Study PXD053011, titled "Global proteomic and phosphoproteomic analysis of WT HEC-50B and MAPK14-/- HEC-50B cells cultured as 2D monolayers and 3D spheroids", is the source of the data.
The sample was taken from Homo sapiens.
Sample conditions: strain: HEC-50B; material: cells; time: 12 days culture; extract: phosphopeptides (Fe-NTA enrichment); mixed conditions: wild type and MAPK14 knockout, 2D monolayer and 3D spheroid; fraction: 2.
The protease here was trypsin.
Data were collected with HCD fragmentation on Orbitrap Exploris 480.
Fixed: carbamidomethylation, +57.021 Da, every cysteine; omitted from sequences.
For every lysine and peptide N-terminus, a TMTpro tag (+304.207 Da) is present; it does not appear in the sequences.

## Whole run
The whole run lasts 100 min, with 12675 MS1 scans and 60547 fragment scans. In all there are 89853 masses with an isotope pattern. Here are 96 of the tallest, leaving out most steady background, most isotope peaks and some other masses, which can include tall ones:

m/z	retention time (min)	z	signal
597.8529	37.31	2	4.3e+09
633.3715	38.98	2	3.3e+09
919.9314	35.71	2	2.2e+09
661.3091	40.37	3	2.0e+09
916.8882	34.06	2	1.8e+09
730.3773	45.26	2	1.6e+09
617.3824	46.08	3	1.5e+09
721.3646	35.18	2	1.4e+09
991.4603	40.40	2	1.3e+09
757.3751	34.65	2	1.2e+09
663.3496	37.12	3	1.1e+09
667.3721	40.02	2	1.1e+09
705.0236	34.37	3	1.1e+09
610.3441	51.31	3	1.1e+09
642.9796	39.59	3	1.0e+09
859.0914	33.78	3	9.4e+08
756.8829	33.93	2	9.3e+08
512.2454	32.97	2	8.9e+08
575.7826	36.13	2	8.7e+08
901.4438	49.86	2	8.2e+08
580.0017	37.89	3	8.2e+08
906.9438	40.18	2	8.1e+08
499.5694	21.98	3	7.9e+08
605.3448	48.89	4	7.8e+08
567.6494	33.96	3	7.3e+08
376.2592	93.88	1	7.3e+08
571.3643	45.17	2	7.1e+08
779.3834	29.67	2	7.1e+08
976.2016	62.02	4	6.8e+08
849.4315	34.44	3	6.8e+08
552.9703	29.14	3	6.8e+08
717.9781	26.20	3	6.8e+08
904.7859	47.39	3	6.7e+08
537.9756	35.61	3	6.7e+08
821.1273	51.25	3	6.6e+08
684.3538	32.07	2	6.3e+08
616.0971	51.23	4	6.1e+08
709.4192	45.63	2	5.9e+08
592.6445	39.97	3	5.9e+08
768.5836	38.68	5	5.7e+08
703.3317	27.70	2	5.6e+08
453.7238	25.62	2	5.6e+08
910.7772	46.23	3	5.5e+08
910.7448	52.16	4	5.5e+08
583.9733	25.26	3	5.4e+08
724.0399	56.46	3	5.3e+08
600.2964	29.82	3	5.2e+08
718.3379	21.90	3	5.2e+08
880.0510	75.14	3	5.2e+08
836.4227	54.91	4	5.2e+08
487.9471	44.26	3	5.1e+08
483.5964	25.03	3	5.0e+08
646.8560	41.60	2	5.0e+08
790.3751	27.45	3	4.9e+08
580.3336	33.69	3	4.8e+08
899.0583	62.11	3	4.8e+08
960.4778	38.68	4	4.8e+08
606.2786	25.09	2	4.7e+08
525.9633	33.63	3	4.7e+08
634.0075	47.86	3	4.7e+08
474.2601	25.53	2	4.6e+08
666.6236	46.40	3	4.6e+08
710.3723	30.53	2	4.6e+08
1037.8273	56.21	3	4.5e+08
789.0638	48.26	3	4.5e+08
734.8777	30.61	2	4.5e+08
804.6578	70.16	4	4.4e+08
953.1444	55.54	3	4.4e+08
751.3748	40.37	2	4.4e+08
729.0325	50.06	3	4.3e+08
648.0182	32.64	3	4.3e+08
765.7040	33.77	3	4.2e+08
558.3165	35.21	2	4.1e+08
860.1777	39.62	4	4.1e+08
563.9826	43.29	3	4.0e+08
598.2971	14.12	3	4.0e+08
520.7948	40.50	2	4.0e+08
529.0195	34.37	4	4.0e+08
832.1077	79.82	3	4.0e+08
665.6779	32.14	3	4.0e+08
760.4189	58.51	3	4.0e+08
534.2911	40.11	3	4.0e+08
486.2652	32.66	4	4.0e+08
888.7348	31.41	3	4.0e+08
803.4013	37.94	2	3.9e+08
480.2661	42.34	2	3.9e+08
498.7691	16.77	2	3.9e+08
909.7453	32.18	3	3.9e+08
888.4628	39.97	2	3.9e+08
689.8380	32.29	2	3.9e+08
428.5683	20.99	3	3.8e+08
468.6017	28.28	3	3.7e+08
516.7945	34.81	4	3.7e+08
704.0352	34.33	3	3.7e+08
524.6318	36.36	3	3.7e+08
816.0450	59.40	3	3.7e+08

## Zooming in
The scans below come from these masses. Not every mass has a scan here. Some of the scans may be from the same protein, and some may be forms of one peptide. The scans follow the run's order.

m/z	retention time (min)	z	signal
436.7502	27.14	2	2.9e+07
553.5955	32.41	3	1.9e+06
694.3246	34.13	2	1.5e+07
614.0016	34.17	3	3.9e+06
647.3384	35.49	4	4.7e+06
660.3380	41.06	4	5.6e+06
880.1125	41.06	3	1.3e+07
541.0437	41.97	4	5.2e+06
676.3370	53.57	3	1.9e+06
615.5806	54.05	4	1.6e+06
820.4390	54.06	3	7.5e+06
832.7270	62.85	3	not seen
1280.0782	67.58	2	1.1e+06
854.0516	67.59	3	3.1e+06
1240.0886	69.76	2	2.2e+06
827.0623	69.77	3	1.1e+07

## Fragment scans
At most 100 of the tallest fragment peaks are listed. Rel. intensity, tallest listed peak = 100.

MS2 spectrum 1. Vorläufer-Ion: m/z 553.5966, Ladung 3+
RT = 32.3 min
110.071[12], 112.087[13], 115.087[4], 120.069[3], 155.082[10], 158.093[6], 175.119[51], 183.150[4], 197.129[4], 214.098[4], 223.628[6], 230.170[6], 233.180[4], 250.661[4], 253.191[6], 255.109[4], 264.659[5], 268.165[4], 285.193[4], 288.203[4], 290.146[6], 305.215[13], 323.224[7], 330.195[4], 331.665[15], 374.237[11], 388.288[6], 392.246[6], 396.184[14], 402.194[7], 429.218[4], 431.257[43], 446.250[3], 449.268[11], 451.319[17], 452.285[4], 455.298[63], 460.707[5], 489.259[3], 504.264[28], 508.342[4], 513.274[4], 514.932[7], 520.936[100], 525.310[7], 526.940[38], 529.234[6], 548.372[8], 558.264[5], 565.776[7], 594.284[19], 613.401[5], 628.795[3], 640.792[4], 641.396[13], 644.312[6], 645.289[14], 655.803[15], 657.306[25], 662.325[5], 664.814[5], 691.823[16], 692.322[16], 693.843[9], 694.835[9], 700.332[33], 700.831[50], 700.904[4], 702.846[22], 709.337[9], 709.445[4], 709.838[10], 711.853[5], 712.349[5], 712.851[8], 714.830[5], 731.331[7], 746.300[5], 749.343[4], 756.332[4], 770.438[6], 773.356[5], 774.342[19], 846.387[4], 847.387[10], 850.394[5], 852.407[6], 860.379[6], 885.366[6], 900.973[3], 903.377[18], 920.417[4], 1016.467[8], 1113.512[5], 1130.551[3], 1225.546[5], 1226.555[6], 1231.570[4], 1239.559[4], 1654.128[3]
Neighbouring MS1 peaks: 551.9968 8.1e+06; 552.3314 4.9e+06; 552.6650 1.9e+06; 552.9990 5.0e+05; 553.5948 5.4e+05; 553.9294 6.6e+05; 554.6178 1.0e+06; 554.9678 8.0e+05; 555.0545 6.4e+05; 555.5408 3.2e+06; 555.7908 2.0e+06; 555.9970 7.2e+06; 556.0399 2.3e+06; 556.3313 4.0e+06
Marked peaks:
175.119 → y1
290.146 → y2
446.250 → y3
223.628 → y3++
662.325 → y5
331.665 → y5++
396.184 → y6++
920.417 → y7
460.707 → y7++
1130.551 → y9
565.776 → y9++
594.284 → y10++
529.234 → b2
158.093 → y1-NH3
429.218 → y3-NH3
558.264 → y4-NH3
644.312 → y5-H2O
645.289 → y5-NH3
773.356 → y6-H2O
774.342 → y6-NH3
903.377 → y7-NH3
1016.467 → y8-NH3
1113.512 → y9-NH3
431.257 → b2-H3PO4
641.396 → b4-H3PO4
770.438 → b5-H3PO4
850.394 → b5-H2O
693.843 → b10-H3PO4++
520.936 → precursor-H3PO4+++
268.165 → GPL internal
112.087 → R-NH3 immonium
305.215 → cleaved tag
Peptide call: S[Phospho]GPLEESERDR - firm
Protein: Coiled-coil domain-containing protein 9 (CCDC9, Q9Y3X0)

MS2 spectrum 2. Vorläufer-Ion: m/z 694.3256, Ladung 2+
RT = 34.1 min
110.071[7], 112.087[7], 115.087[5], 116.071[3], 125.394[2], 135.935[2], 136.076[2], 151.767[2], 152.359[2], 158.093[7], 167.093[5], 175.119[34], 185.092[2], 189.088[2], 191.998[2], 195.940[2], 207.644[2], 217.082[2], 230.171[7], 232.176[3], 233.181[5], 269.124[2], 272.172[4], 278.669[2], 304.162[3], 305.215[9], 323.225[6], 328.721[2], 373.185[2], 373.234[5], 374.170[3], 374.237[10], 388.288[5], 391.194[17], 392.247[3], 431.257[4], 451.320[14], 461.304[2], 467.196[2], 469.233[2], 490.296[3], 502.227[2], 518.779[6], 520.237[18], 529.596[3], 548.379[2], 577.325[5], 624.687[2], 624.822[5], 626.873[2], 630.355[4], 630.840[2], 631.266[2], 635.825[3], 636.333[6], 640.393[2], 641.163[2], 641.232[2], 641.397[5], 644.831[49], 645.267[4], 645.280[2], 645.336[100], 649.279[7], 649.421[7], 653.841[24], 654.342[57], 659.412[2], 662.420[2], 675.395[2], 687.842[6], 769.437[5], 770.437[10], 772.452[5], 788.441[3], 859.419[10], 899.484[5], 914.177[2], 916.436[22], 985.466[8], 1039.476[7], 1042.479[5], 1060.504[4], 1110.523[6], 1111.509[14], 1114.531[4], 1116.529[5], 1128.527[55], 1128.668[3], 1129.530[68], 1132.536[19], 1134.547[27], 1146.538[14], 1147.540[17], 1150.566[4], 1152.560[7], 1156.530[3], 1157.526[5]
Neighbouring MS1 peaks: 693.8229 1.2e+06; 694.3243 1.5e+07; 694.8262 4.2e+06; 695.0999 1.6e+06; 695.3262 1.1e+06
Relative to scan 1, the neutral mass is about 271.13 Da lighter. Recurring here: that scan's y1. Shifted by that mass: scan 1's y5 to 391.194 (y3 here), y7 to 649.279 (y5 here), y9 to 859.419 (y7 here).
Marked peaks:
175.119 → y1
304.162 → y2
391.194 → y3
520.237 → y4
649.279 → y5
859.419 → y7
916.436 → y8
158.093 → y1-NH3
373.185 → y3-H2O
374.170 → y3-NH3
502.227 → y4-H2O
631.266 → y5-H2O
431.257 → b2-H3PO4
641.397 → b4-H3PO4
770.437 → b5-H3PO4
899.484 → b6-H3PO4
645.336 → precursor-H3PO4++
469.233 → PLEE internal
112.087 → R-NH3 immonium
305.215 → cleaved tag
Peptide call: S[Phospho]GPLEESER - firm
Protein: Coiled-coil domain-containing protein 9 (CCDC9, Q9Y3X0)

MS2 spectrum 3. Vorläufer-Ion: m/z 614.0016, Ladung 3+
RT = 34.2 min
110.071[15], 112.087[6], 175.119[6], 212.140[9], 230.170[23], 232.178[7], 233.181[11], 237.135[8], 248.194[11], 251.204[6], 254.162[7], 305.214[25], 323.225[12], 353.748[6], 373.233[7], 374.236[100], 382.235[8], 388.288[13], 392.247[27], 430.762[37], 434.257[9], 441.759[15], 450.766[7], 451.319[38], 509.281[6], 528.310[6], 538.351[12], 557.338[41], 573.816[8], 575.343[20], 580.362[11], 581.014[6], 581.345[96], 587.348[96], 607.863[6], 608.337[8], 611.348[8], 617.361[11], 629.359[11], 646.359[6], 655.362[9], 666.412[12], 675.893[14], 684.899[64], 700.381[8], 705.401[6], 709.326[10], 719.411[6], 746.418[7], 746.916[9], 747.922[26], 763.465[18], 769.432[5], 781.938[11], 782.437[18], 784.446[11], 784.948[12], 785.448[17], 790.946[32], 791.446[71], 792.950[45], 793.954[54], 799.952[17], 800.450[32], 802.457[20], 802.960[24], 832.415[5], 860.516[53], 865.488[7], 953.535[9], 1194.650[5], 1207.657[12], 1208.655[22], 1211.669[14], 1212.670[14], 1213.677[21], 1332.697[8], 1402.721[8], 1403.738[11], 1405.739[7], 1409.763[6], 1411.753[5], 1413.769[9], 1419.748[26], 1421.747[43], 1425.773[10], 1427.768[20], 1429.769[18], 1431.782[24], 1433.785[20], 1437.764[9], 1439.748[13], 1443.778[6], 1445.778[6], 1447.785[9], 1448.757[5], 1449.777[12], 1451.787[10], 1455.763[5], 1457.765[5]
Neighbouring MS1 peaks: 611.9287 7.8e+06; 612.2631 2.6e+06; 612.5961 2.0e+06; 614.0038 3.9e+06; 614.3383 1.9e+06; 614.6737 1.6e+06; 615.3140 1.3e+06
Marked peaks:
451.319 → y1
538.351 → y2
666.412 → y4
763.465 → y5
382.235 → y5++
860.516 → y6
430.762 → y6++
557.338 → y8++
607.863 → y9++
684.899 → y11++
373.233 → y5-H2O++
675.893 → y11-H2O++
528.310 → b3-H3PO4
629.359 → b4-H3PO4
709.326 → b4-H2O
441.759 → b6-H3PO4++
646.359 → b11-H3PO4++
581.345 → precursor-H3PO4+++
509.281 → PGTPR internal
112.087 → R-NH3 immonium
305.214 → cleaved tag
Peptide call: S[Phospho]PGTPRPPGASK - firm
Protein: Coiled-coil domain-containing protein 9 (CCDC9, Q9Y3X0)

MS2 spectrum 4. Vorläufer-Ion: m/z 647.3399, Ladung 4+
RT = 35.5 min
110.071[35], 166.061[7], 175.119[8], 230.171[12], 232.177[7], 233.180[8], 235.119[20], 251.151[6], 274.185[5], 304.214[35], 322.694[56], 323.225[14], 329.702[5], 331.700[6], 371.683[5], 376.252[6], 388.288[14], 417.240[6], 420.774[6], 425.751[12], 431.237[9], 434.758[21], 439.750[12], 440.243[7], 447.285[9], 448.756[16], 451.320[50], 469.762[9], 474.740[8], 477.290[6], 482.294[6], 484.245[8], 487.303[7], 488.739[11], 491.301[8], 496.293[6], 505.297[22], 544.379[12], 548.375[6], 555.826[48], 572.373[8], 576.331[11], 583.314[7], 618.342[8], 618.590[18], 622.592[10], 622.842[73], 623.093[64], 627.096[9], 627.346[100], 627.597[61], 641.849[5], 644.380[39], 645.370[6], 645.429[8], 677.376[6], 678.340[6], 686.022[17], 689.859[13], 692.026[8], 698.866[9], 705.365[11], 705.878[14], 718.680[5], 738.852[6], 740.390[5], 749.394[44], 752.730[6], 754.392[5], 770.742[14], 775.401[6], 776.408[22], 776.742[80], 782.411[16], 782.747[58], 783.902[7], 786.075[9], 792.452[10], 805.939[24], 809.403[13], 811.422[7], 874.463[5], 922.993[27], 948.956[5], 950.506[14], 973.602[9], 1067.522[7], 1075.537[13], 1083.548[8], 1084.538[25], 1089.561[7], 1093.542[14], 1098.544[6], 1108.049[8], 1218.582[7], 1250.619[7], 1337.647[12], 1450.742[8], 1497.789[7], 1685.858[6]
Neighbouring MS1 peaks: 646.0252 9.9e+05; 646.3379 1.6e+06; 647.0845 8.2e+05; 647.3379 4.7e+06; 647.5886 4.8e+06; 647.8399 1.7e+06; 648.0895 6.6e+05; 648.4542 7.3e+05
Marked peaks:
451.320 → y1
304.214 → y2++
505.297 → y6++
555.826 → y7++
641.849 → y9++
677.376 → y10++
705.878 → y11++
1497.789 → y12
749.394 → y12++
805.939 → y13++
874.463 → y14++
583.314 → y14+++
922.993 → y15++
371.683 → b4++
488.739 → b6++
1089.561 → b7
738.852 → b12++
792.452 → y4-NH3
644.380 → b4-H3PO4
322.694 → b4-H3PO4++
439.750 → b6-H3PO4++
496.293 → b7-H3PO4++
689.859 → b12-H3PO4++
740.390 → b13-H3PO4++
783.902 → b14-H3PO4++
622.842 → precursor-H3PO4++++
110.071 → H immonium
623.093 → precursor-H3PO4++++ isotope
Peptide call: GRGS[Phospho]PHLSGAGDTSISDRK - firm
Protein: Coiled-coil domain-containing protein 9 (CCDC9, Q9Y3X0)

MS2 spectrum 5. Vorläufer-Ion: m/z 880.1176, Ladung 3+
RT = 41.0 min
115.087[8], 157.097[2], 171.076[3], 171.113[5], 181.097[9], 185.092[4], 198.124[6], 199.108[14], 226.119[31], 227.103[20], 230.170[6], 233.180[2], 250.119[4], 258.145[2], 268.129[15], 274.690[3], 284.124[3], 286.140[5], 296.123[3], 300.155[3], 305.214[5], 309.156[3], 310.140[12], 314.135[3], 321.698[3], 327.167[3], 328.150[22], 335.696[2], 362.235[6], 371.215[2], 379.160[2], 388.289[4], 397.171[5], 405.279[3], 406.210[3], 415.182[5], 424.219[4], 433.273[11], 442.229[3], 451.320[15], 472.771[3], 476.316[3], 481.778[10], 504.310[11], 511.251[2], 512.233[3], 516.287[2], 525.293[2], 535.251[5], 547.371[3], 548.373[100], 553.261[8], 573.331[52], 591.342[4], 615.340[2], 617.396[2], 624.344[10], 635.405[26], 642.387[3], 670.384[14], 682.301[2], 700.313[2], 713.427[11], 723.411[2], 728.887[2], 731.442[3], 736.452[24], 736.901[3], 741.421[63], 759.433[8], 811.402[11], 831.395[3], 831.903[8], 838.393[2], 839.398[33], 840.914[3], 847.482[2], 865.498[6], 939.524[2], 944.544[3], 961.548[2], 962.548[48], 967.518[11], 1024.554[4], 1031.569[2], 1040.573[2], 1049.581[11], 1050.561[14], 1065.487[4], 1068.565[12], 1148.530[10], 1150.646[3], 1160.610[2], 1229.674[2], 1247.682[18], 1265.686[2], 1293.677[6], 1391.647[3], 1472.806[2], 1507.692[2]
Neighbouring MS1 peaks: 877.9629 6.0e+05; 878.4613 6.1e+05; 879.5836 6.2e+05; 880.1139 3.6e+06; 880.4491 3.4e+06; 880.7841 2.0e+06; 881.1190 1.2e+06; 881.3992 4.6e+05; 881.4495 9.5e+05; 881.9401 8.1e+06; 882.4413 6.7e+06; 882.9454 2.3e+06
Marked peaks:
451.320 → y1
548.373 → y2
274.690 → y2++
635.405 → y3
736.452 → y4
865.498 → y5
962.548 → y6
481.778 → y6++
1049.581 → y7
525.293 → y7++
1247.682 → y9
624.344 → y9++
736.901 → y11++
362.235 → b1
433.273 → b2
504.310 → b3
839.398 → b6
1065.487 → b8
1391.647 → b11
617.396 → y3-H2O
847.482 → y5-H2O
944.544 → y6-H2O
472.771 → y6-H2O++
1031.569 → y7-H2O
516.287 → y7-H2O++
1229.674 → y9-H2O
615.340 → y9-H2O++
573.331 → b4-H3PO4
670.384 → b5-H3PO4
741.421 → b6-H3PO4
967.518 → b8-H3PO4
1068.565 → b9-H3PO4
1148.530 → b9-H2O
1293.677 → b11-H3PO4
405.279 → a2
476.316 → a3
811.402 → a6
157.097 → SP-CO internal
171.113 → TP-CO internal
181.097 → TP-H2O internal
185.092 → SP internal
198.124 → PQ-CO internal
199.108 → TP internal
226.119 → PQ internal
227.103 → PE internal
268.129 → PTS-H2O internal
286.140 → PTS internal
296.123 → SPE-H2O internal
309.156 → TPQ-H2O internal
310.140 → PET-H2O internal
314.135 → SPE internal
327.167 → TPQ internal
328.150 → PET internal
415.182 → TSPE internal
424.219 → TPQP internal
511.251 → PQPTS internal
512.233 → PTSPE internal
553.261 → PETPQ internal
305.214 → cleaved tag
Peptide call: GAAS[Phospho]PAPETPQPTSPETSPK - firm
Protein: Coiled-coil domain-containing protein 9 (CCDC9, Q9Y3X0)

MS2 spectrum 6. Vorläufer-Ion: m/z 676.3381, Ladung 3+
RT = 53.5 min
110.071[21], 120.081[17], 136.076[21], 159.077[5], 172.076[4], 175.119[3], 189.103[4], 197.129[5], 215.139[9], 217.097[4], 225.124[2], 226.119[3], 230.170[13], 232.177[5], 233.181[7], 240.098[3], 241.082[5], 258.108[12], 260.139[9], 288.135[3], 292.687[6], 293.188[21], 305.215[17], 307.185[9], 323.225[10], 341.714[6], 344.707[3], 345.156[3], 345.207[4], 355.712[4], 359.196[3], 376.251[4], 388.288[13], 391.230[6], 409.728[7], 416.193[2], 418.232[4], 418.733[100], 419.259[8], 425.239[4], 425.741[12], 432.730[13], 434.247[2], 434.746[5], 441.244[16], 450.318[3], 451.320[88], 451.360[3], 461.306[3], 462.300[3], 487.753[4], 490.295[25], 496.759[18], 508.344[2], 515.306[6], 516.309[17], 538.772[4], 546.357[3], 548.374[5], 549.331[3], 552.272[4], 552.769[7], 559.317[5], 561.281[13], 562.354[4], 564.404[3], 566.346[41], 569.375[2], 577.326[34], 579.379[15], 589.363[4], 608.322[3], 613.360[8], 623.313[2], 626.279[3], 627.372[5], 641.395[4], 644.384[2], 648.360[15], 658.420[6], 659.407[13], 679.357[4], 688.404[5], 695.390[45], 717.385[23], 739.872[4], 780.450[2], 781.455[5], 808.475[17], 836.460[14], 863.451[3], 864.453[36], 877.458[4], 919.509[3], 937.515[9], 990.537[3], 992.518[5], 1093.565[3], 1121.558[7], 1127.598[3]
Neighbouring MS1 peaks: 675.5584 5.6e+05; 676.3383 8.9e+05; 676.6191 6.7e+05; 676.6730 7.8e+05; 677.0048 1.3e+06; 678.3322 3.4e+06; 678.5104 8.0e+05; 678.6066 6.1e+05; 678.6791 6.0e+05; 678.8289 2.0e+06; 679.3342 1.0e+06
Marked peaks:
451.320 → y1
566.346 → y2
695.390 → y3
808.475 → y4
937.515 → y5
419.259 → b1
490.295 → b2
577.326 → b3
648.360 → b4
919.509 → y5-H2O
559.317 → b3-H2O
717.385 → b5-H3PO4
864.453 → b6-H3PO4
992.518 → b7-H3PO4
1121.558 → b8-H3PO4
462.300 → a2
549.331 → a3
120.081 → F immonium
305.215 → cleaved tag
Peptide call: NASAS[Phospho]FQELEDK - firm
Protein: DnaJ homolog subfamily C member 2 (DNAJC2, Q99543)

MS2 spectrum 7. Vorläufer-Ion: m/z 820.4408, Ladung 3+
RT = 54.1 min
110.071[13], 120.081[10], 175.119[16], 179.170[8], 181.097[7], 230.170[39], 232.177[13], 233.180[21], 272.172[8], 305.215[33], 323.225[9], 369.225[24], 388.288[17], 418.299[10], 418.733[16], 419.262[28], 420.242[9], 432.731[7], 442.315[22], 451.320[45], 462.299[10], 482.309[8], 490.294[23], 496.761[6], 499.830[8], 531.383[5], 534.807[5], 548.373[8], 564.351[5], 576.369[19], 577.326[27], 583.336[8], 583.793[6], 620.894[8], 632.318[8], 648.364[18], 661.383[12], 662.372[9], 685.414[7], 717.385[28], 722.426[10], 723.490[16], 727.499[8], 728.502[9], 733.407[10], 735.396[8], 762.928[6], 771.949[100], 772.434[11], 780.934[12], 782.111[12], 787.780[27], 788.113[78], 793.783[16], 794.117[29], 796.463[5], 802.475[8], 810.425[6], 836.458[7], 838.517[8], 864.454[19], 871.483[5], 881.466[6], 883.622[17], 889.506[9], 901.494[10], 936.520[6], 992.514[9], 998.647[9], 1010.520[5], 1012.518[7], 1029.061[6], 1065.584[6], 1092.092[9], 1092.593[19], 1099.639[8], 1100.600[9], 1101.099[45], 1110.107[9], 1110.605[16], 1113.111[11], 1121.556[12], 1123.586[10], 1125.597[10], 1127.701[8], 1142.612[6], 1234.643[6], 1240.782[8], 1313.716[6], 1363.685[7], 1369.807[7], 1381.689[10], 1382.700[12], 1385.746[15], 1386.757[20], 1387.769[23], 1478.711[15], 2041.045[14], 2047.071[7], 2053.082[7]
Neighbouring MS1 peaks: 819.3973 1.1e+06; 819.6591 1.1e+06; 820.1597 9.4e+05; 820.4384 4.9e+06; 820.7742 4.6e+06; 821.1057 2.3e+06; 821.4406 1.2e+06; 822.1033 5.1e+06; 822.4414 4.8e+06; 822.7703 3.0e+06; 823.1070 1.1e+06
Relative to scan 6, this peptide measures about 432.31 Da heavier. Shared peaks include scan 6's b1, b2, b3, b4 and y1. Shifted by that mass: scan 6's y2 to 998.647 (y3 here), y3 to 1127.701 (y4 here), y4 to 1240.782 (y5 here), y5 to 1369.807 (y6 here).
Marked peaks:
451.320 → y1
883.622 → y2
442.315 → y2++
998.647 → y3
499.830 → y3++
1127.701 → y4
564.351 → y4++
1240.782 → y5
620.894 → y5++
1369.807 → y6
685.414 → y6++
2041.045 → y12
419.262 → b1
490.294 → b2
577.326 → b3
648.364 → b4
936.520 → y11-H3PO4++
1012.518 → y12-NH3++
717.385 → b5-H3PO4
864.454 → b6-H3PO4
992.514 → b7-H3PO4
1121.556 → b8-H3PO4
1234.643 → b9-H3PO4
1363.685 → b10-H3PO4
1478.711 → b11-H3PO4
462.299 → a2
787.780 → precursor-H3PO4+++
120.081 → F immonium
305.215 → cleaved tag
Peptide call: NASAS[Phospho]FQELEDKK - firm
Protein: DnaJ homolog subfamily C member 2 (DNAJC2, Q99543)

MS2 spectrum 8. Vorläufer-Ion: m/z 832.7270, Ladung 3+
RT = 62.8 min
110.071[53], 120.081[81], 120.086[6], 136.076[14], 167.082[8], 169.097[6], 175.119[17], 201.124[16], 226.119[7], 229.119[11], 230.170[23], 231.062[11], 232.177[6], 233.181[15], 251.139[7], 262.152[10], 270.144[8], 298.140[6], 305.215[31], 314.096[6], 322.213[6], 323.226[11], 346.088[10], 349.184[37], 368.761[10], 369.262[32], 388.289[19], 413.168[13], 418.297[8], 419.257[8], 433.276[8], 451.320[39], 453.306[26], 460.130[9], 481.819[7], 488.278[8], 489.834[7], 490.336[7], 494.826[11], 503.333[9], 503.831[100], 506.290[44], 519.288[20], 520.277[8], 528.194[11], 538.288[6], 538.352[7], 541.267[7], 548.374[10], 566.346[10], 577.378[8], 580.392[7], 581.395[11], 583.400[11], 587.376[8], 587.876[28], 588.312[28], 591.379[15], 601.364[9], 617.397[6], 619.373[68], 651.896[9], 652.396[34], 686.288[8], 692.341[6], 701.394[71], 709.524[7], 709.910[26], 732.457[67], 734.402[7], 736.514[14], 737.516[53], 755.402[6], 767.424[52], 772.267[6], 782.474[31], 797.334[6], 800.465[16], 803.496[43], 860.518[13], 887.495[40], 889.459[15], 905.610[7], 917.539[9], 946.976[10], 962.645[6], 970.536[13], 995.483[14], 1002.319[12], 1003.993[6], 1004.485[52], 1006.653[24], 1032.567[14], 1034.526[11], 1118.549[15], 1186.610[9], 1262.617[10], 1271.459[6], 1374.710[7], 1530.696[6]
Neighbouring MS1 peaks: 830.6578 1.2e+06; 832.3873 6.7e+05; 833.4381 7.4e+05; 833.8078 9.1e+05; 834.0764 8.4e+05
Marked peaks:
175.119 → y1
262.152 → y2
349.184 → y3
519.288 → y5
686.288 → y6
419.257 → b1
506.290 → b2
619.373 → b3
732.457 → b4
803.496 → b5
860.518 → b6
917.539 → b7
1032.567 → b8
1262.617 → b10
588.312 → y6-H3PO4
701.394 → y7-H3PO4
800.465 → y8-H3PO4
887.495 → y9-H3PO4
1034.526 → y10-H3PO4
488.278 → b2-H2O
601.364 → b3-H2O
591.379 → a3
346.088 → DDD internal
305.215 → cleaved tag
Peptide call: NSLLAGGDDDTM[Oxidation]SVIS[Phospho]GISSR selected as M+1 - firm
Protein: Cohesin subunit SA-2 (STAG2, Q8N3U4)

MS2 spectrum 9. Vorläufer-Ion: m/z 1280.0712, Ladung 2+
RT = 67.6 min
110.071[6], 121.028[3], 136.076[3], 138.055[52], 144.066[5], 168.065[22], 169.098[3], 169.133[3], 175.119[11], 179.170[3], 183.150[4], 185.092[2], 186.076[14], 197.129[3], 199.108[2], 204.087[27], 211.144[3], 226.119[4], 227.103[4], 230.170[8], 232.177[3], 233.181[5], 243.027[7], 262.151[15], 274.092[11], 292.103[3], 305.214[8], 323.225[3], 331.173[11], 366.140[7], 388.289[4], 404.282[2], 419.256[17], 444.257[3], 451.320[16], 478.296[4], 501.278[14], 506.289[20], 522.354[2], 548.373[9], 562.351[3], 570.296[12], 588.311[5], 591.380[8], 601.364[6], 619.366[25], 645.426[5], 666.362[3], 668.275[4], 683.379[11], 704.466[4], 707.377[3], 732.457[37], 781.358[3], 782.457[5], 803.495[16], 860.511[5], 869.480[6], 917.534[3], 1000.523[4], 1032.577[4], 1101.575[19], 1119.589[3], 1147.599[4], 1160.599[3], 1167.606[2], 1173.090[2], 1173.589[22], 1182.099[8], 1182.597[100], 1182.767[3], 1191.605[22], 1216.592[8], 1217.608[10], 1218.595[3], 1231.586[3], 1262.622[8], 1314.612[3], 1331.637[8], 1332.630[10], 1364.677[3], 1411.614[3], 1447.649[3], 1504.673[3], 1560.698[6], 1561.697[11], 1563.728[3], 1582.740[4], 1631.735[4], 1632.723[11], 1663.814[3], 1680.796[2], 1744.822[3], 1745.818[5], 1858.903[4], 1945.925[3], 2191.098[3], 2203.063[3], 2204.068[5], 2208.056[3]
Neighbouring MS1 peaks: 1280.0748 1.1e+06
Marked peaks:
175.119 → y1
262.151 → y2
419.256 → b1
506.289 → b2
619.366 → b3
732.457 → b4
803.495 → b5
860.511 → b6
917.534 → b7
1032.577 → b8
1147.599 → b9
1262.622 → b10
1680.796 → b14
331.173 → y3-H3PO4
444.257 → y4-H3PO4
501.278 → y5-H3PO4
668.275 → y6-H3PO4
781.358 → y7-H3PO4
601.364 → b3-H2O
1563.728 → b13-H2O
478.296 → a2
591.380 → a3
704.466 → a4
1119.589 → a9
305.214 → cleaved tag
Peptide call: NSLLAGGDDDTMSVIS[Phospho]GIS[Phospho]SR - good; or NSLLAGGDDDTMS[Phospho]VISGIS[Phospho]SR - speculative
Protein: Cohesin subunit SA-2 (STAG2, Q8N3U4)

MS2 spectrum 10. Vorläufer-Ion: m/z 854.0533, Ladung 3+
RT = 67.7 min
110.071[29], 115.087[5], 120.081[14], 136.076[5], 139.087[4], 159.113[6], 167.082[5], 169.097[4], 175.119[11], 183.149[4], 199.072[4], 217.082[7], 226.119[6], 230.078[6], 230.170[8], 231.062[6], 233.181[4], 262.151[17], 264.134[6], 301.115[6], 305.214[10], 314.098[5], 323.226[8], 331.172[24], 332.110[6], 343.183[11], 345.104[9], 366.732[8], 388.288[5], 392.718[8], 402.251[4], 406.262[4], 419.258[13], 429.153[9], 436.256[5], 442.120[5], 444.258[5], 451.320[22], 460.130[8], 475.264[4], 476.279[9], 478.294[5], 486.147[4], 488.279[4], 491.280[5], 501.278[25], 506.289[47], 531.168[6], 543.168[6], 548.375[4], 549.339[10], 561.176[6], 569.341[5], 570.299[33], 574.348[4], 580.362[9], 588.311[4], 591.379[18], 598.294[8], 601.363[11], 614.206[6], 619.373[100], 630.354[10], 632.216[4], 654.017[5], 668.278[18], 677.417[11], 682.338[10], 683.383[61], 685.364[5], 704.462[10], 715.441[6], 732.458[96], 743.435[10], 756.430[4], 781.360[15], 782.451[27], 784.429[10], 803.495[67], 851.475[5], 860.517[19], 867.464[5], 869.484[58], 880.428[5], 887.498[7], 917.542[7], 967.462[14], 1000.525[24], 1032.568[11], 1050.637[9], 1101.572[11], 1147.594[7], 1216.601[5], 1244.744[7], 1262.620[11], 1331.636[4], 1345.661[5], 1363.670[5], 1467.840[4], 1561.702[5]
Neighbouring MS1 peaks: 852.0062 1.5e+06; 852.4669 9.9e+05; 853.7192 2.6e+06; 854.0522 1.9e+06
Marked peaks:
175.119 → y1
262.151 → y2
429.153 → y3
419.258 → b1
506.289 → b2
619.373 → b3
732.458 → b4
803.495 → b5
860.517 → b6
917.542 → b7
1032.568 → b8
1147.594 → b9
1262.620 → b10
1363.670 → b11
331.172 → y3-H3PO4
444.258 → y4-H3PO4
501.278 → y5-H3PO4
668.278 → y6-H3PO4
781.360 → y7-H3PO4
880.428 → y8-H3PO4
967.462 → y9-H3PO4
488.279 → b2-H2O
601.363 → b3-H2O
1345.661 → b11-H2O
478.294 → a2
591.379 → a3
704.462 → a4
199.072 → DT-H2O internal
217.082 → DT internal
230.078 → GGD internal
231.062 → DD internal
301.115 → AGGD internal
314.098 → DDT-H2O internal
332.110 → DDT internal
345.104 → GGDD internal
305.214 → cleaved tag
Peptide call: NSLLAGGDDDTMSVIS[Phospho]GIS[Phospho]SR selected as M+1 - good
Protein: Cohesin subunit SA-2 (STAG2, Q8N3U4)

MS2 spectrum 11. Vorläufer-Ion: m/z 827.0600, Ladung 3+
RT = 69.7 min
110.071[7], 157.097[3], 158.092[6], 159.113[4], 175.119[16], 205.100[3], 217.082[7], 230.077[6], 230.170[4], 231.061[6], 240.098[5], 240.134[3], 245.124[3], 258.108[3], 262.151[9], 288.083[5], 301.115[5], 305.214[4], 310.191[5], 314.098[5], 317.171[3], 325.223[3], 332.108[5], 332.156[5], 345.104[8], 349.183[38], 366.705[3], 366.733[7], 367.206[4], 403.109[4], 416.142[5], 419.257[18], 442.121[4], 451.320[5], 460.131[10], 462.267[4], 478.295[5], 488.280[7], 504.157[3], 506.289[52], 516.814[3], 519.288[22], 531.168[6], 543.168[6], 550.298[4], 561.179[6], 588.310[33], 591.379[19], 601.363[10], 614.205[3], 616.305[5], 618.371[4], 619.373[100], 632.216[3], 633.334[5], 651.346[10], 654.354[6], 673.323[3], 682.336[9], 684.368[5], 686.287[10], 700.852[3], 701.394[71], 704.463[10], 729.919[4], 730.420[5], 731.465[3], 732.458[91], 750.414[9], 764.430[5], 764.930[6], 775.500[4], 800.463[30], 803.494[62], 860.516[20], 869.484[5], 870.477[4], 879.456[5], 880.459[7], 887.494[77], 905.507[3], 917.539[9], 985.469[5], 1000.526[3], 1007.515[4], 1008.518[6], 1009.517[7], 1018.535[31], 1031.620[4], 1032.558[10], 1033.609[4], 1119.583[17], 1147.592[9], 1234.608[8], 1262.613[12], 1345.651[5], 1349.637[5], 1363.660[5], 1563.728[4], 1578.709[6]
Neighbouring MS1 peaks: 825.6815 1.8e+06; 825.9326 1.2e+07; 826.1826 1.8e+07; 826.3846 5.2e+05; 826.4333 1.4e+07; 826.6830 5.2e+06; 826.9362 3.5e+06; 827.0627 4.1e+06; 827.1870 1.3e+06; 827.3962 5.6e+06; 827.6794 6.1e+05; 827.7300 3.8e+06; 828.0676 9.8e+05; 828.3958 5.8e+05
Against scan 9, the neutral mass is about 79.97 Da lighter. Recurring here: that scan's b5, b6, b7, b8, b9, b10, y1 and y2.
Marked peaks:
175.119 → y1
262.151 → y2
349.183 → y3
462.267 → y4
519.288 → y5
686.287 → y6
985.469 → y9
419.257 → b1
506.289 → b2
619.373 → b3
732.458 → b4
803.494 → b5
860.516 → b6
917.539 → b7
1032.558 → b8
1147.592 → b9
1262.613 → b10
1363.660 → b11
158.092 → y1-NH3
245.124 → y2-NH3
332.156 → y3-NH3
588.310 → y6-H3PO4
701.394 → y7-H3PO4
800.463 → y8-H3PO4
887.494 → y9-H3PO4
1018.535 → y10-H3PO4
1119.583 → y11-H3PO4
1234.608 → y12-H3PO4
1349.637 → y13-H3PO4
1578.709 → y16-H3PO4
488.280 → b2-H2O
601.363 → b3-H2O
1345.651 → b11-H2O
1563.728 → b13-H2O
478.295 → a2
591.379 → a3
704.463 → a4
775.500 → a5
217.082 → DT internal
230.077 → GGD internal
231.061 → DD internal
288.083 → GDD internal
301.115 → AGGD internal
314.098 → DDT-H2O internal
332.108 → DDT internal
345.104 → GGDD internal
403.109 → GDDD internal
305.214 → cleaved tag
Peptide call: NSLLAGGDDDTMSVIS[Phospho]GISSR - firm
Protein: Cohesin subunit SA-2 (STAG2, Q8N3U4)

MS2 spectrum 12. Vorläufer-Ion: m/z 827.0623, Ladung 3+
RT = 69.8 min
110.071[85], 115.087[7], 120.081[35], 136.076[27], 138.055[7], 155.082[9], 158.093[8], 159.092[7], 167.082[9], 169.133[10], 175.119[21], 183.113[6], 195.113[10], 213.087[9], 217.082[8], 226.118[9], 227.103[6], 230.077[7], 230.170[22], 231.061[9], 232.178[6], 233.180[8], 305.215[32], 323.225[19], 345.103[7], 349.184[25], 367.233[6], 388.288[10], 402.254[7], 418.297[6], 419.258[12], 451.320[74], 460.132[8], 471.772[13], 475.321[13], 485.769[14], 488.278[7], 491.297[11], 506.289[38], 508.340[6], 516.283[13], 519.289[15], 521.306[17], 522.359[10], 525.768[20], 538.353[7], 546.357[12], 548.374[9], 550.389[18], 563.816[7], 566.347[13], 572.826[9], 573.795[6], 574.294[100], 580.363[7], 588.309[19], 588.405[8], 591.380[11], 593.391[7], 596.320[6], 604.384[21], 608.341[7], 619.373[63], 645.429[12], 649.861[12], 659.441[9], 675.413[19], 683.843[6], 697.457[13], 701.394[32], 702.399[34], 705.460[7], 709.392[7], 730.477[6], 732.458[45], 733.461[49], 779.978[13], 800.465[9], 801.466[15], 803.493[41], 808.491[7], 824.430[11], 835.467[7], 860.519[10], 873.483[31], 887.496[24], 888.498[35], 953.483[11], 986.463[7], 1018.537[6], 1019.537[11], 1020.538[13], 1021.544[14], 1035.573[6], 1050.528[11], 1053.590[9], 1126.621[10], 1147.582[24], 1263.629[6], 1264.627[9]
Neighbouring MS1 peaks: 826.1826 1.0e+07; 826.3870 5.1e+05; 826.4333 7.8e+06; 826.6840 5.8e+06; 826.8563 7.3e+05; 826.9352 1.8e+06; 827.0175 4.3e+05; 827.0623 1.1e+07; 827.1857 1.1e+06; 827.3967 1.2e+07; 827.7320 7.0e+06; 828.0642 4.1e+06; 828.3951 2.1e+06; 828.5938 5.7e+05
The same precursor as scan 11 and at about the same time. The peaks in common include that scan's b3, b4, b5, b6, b9, y1, y3 and y5.
Marked peaks:
175.119 → y1
349.184 → y3
519.289 → y5
419.258 → b1
506.289 → b2
619.373 → b3
732.458 → b4
803.493 → b5
860.519 → b6
1147.582 → b9
158.093 → y1-NH3
588.309 → y6-H3PO4
701.394 → y7-H3PO4
800.465 → y8-H3PO4
887.496 → y9-H3PO4
1018.537 → y10-H3PO4
488.278 → b2-H2O
591.380 → a3
230.077 → GGD internal
345.103 → GGDD internal
305.215 → cleaved tag
Peptide call: NSLLAGGDDDTMSVIS[Phospho]GISSR - firm
Protein: Cohesin subunit SA-2 (STAG2, Q8N3U4)

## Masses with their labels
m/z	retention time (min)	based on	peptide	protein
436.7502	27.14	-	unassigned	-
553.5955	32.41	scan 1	S[Phospho]GPLEESERDR	CCDC9
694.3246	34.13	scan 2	S[Phospho]GPLEESER	CCDC9
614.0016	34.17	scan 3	S[Phospho]PGTPRPPGASK	CCDC9
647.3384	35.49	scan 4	GRGS[Phospho]PHLSGAGDTSISDRK	CCDC9
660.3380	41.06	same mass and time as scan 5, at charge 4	GAAS[Phospho]PAPETPQPTSPETSPK	CCDC9
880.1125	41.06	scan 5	GAAS[Phospho]PAPETPQPTSPETSPK	CCDC9
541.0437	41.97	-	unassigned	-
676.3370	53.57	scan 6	NASAS[Phospho]FQELEDK	DNAJC2
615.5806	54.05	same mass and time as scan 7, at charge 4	NASAS[Phospho]FQELEDKK	DNAJC2
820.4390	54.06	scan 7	NASAS[Phospho]FQELEDKK	DNAJC2
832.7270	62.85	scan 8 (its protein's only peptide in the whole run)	NSLLAGGDDDTM[Oxidation]SVIS[Phospho]GISSR selected as M+1	STAG2 (rests on one peptide)
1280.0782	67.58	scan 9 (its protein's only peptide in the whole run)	NSLLAGGDDDTMSVIS[Phospho]GIS[Phospho]SR (site uncertain)	STAG2 (rests on one peptide)
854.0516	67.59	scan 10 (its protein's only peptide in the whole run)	NSLLAGGDDDTMSVIS[Phospho]GIS[Phospho]SR selected as M+1	STAG2 (rests on one peptide)
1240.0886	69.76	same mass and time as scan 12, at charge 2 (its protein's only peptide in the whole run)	NSLLAGGDDDTMSVIS[Phospho]GISSR	STAG2 (rests on one peptide)
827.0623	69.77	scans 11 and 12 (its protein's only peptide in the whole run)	NSLLAGGDDDTMSVIS[Phospho]GISSR	STAG2 (rests on one peptide)

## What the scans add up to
- Scans 1, 2, 3, 4 and 5: 5 peptides of Coiled-coil domain-containing protein 9 (CCDC9, Q9Y3X0). These scans cover residues 80-91, 134-152, 202-212 and 373-392 of its 531 residues.
- Scans 6 and 7: 2 peptides of DnaJ homolog subfamily C member 2 (DNAJC2, Q99543). These scans cover residues 45-57 of its 621 residues.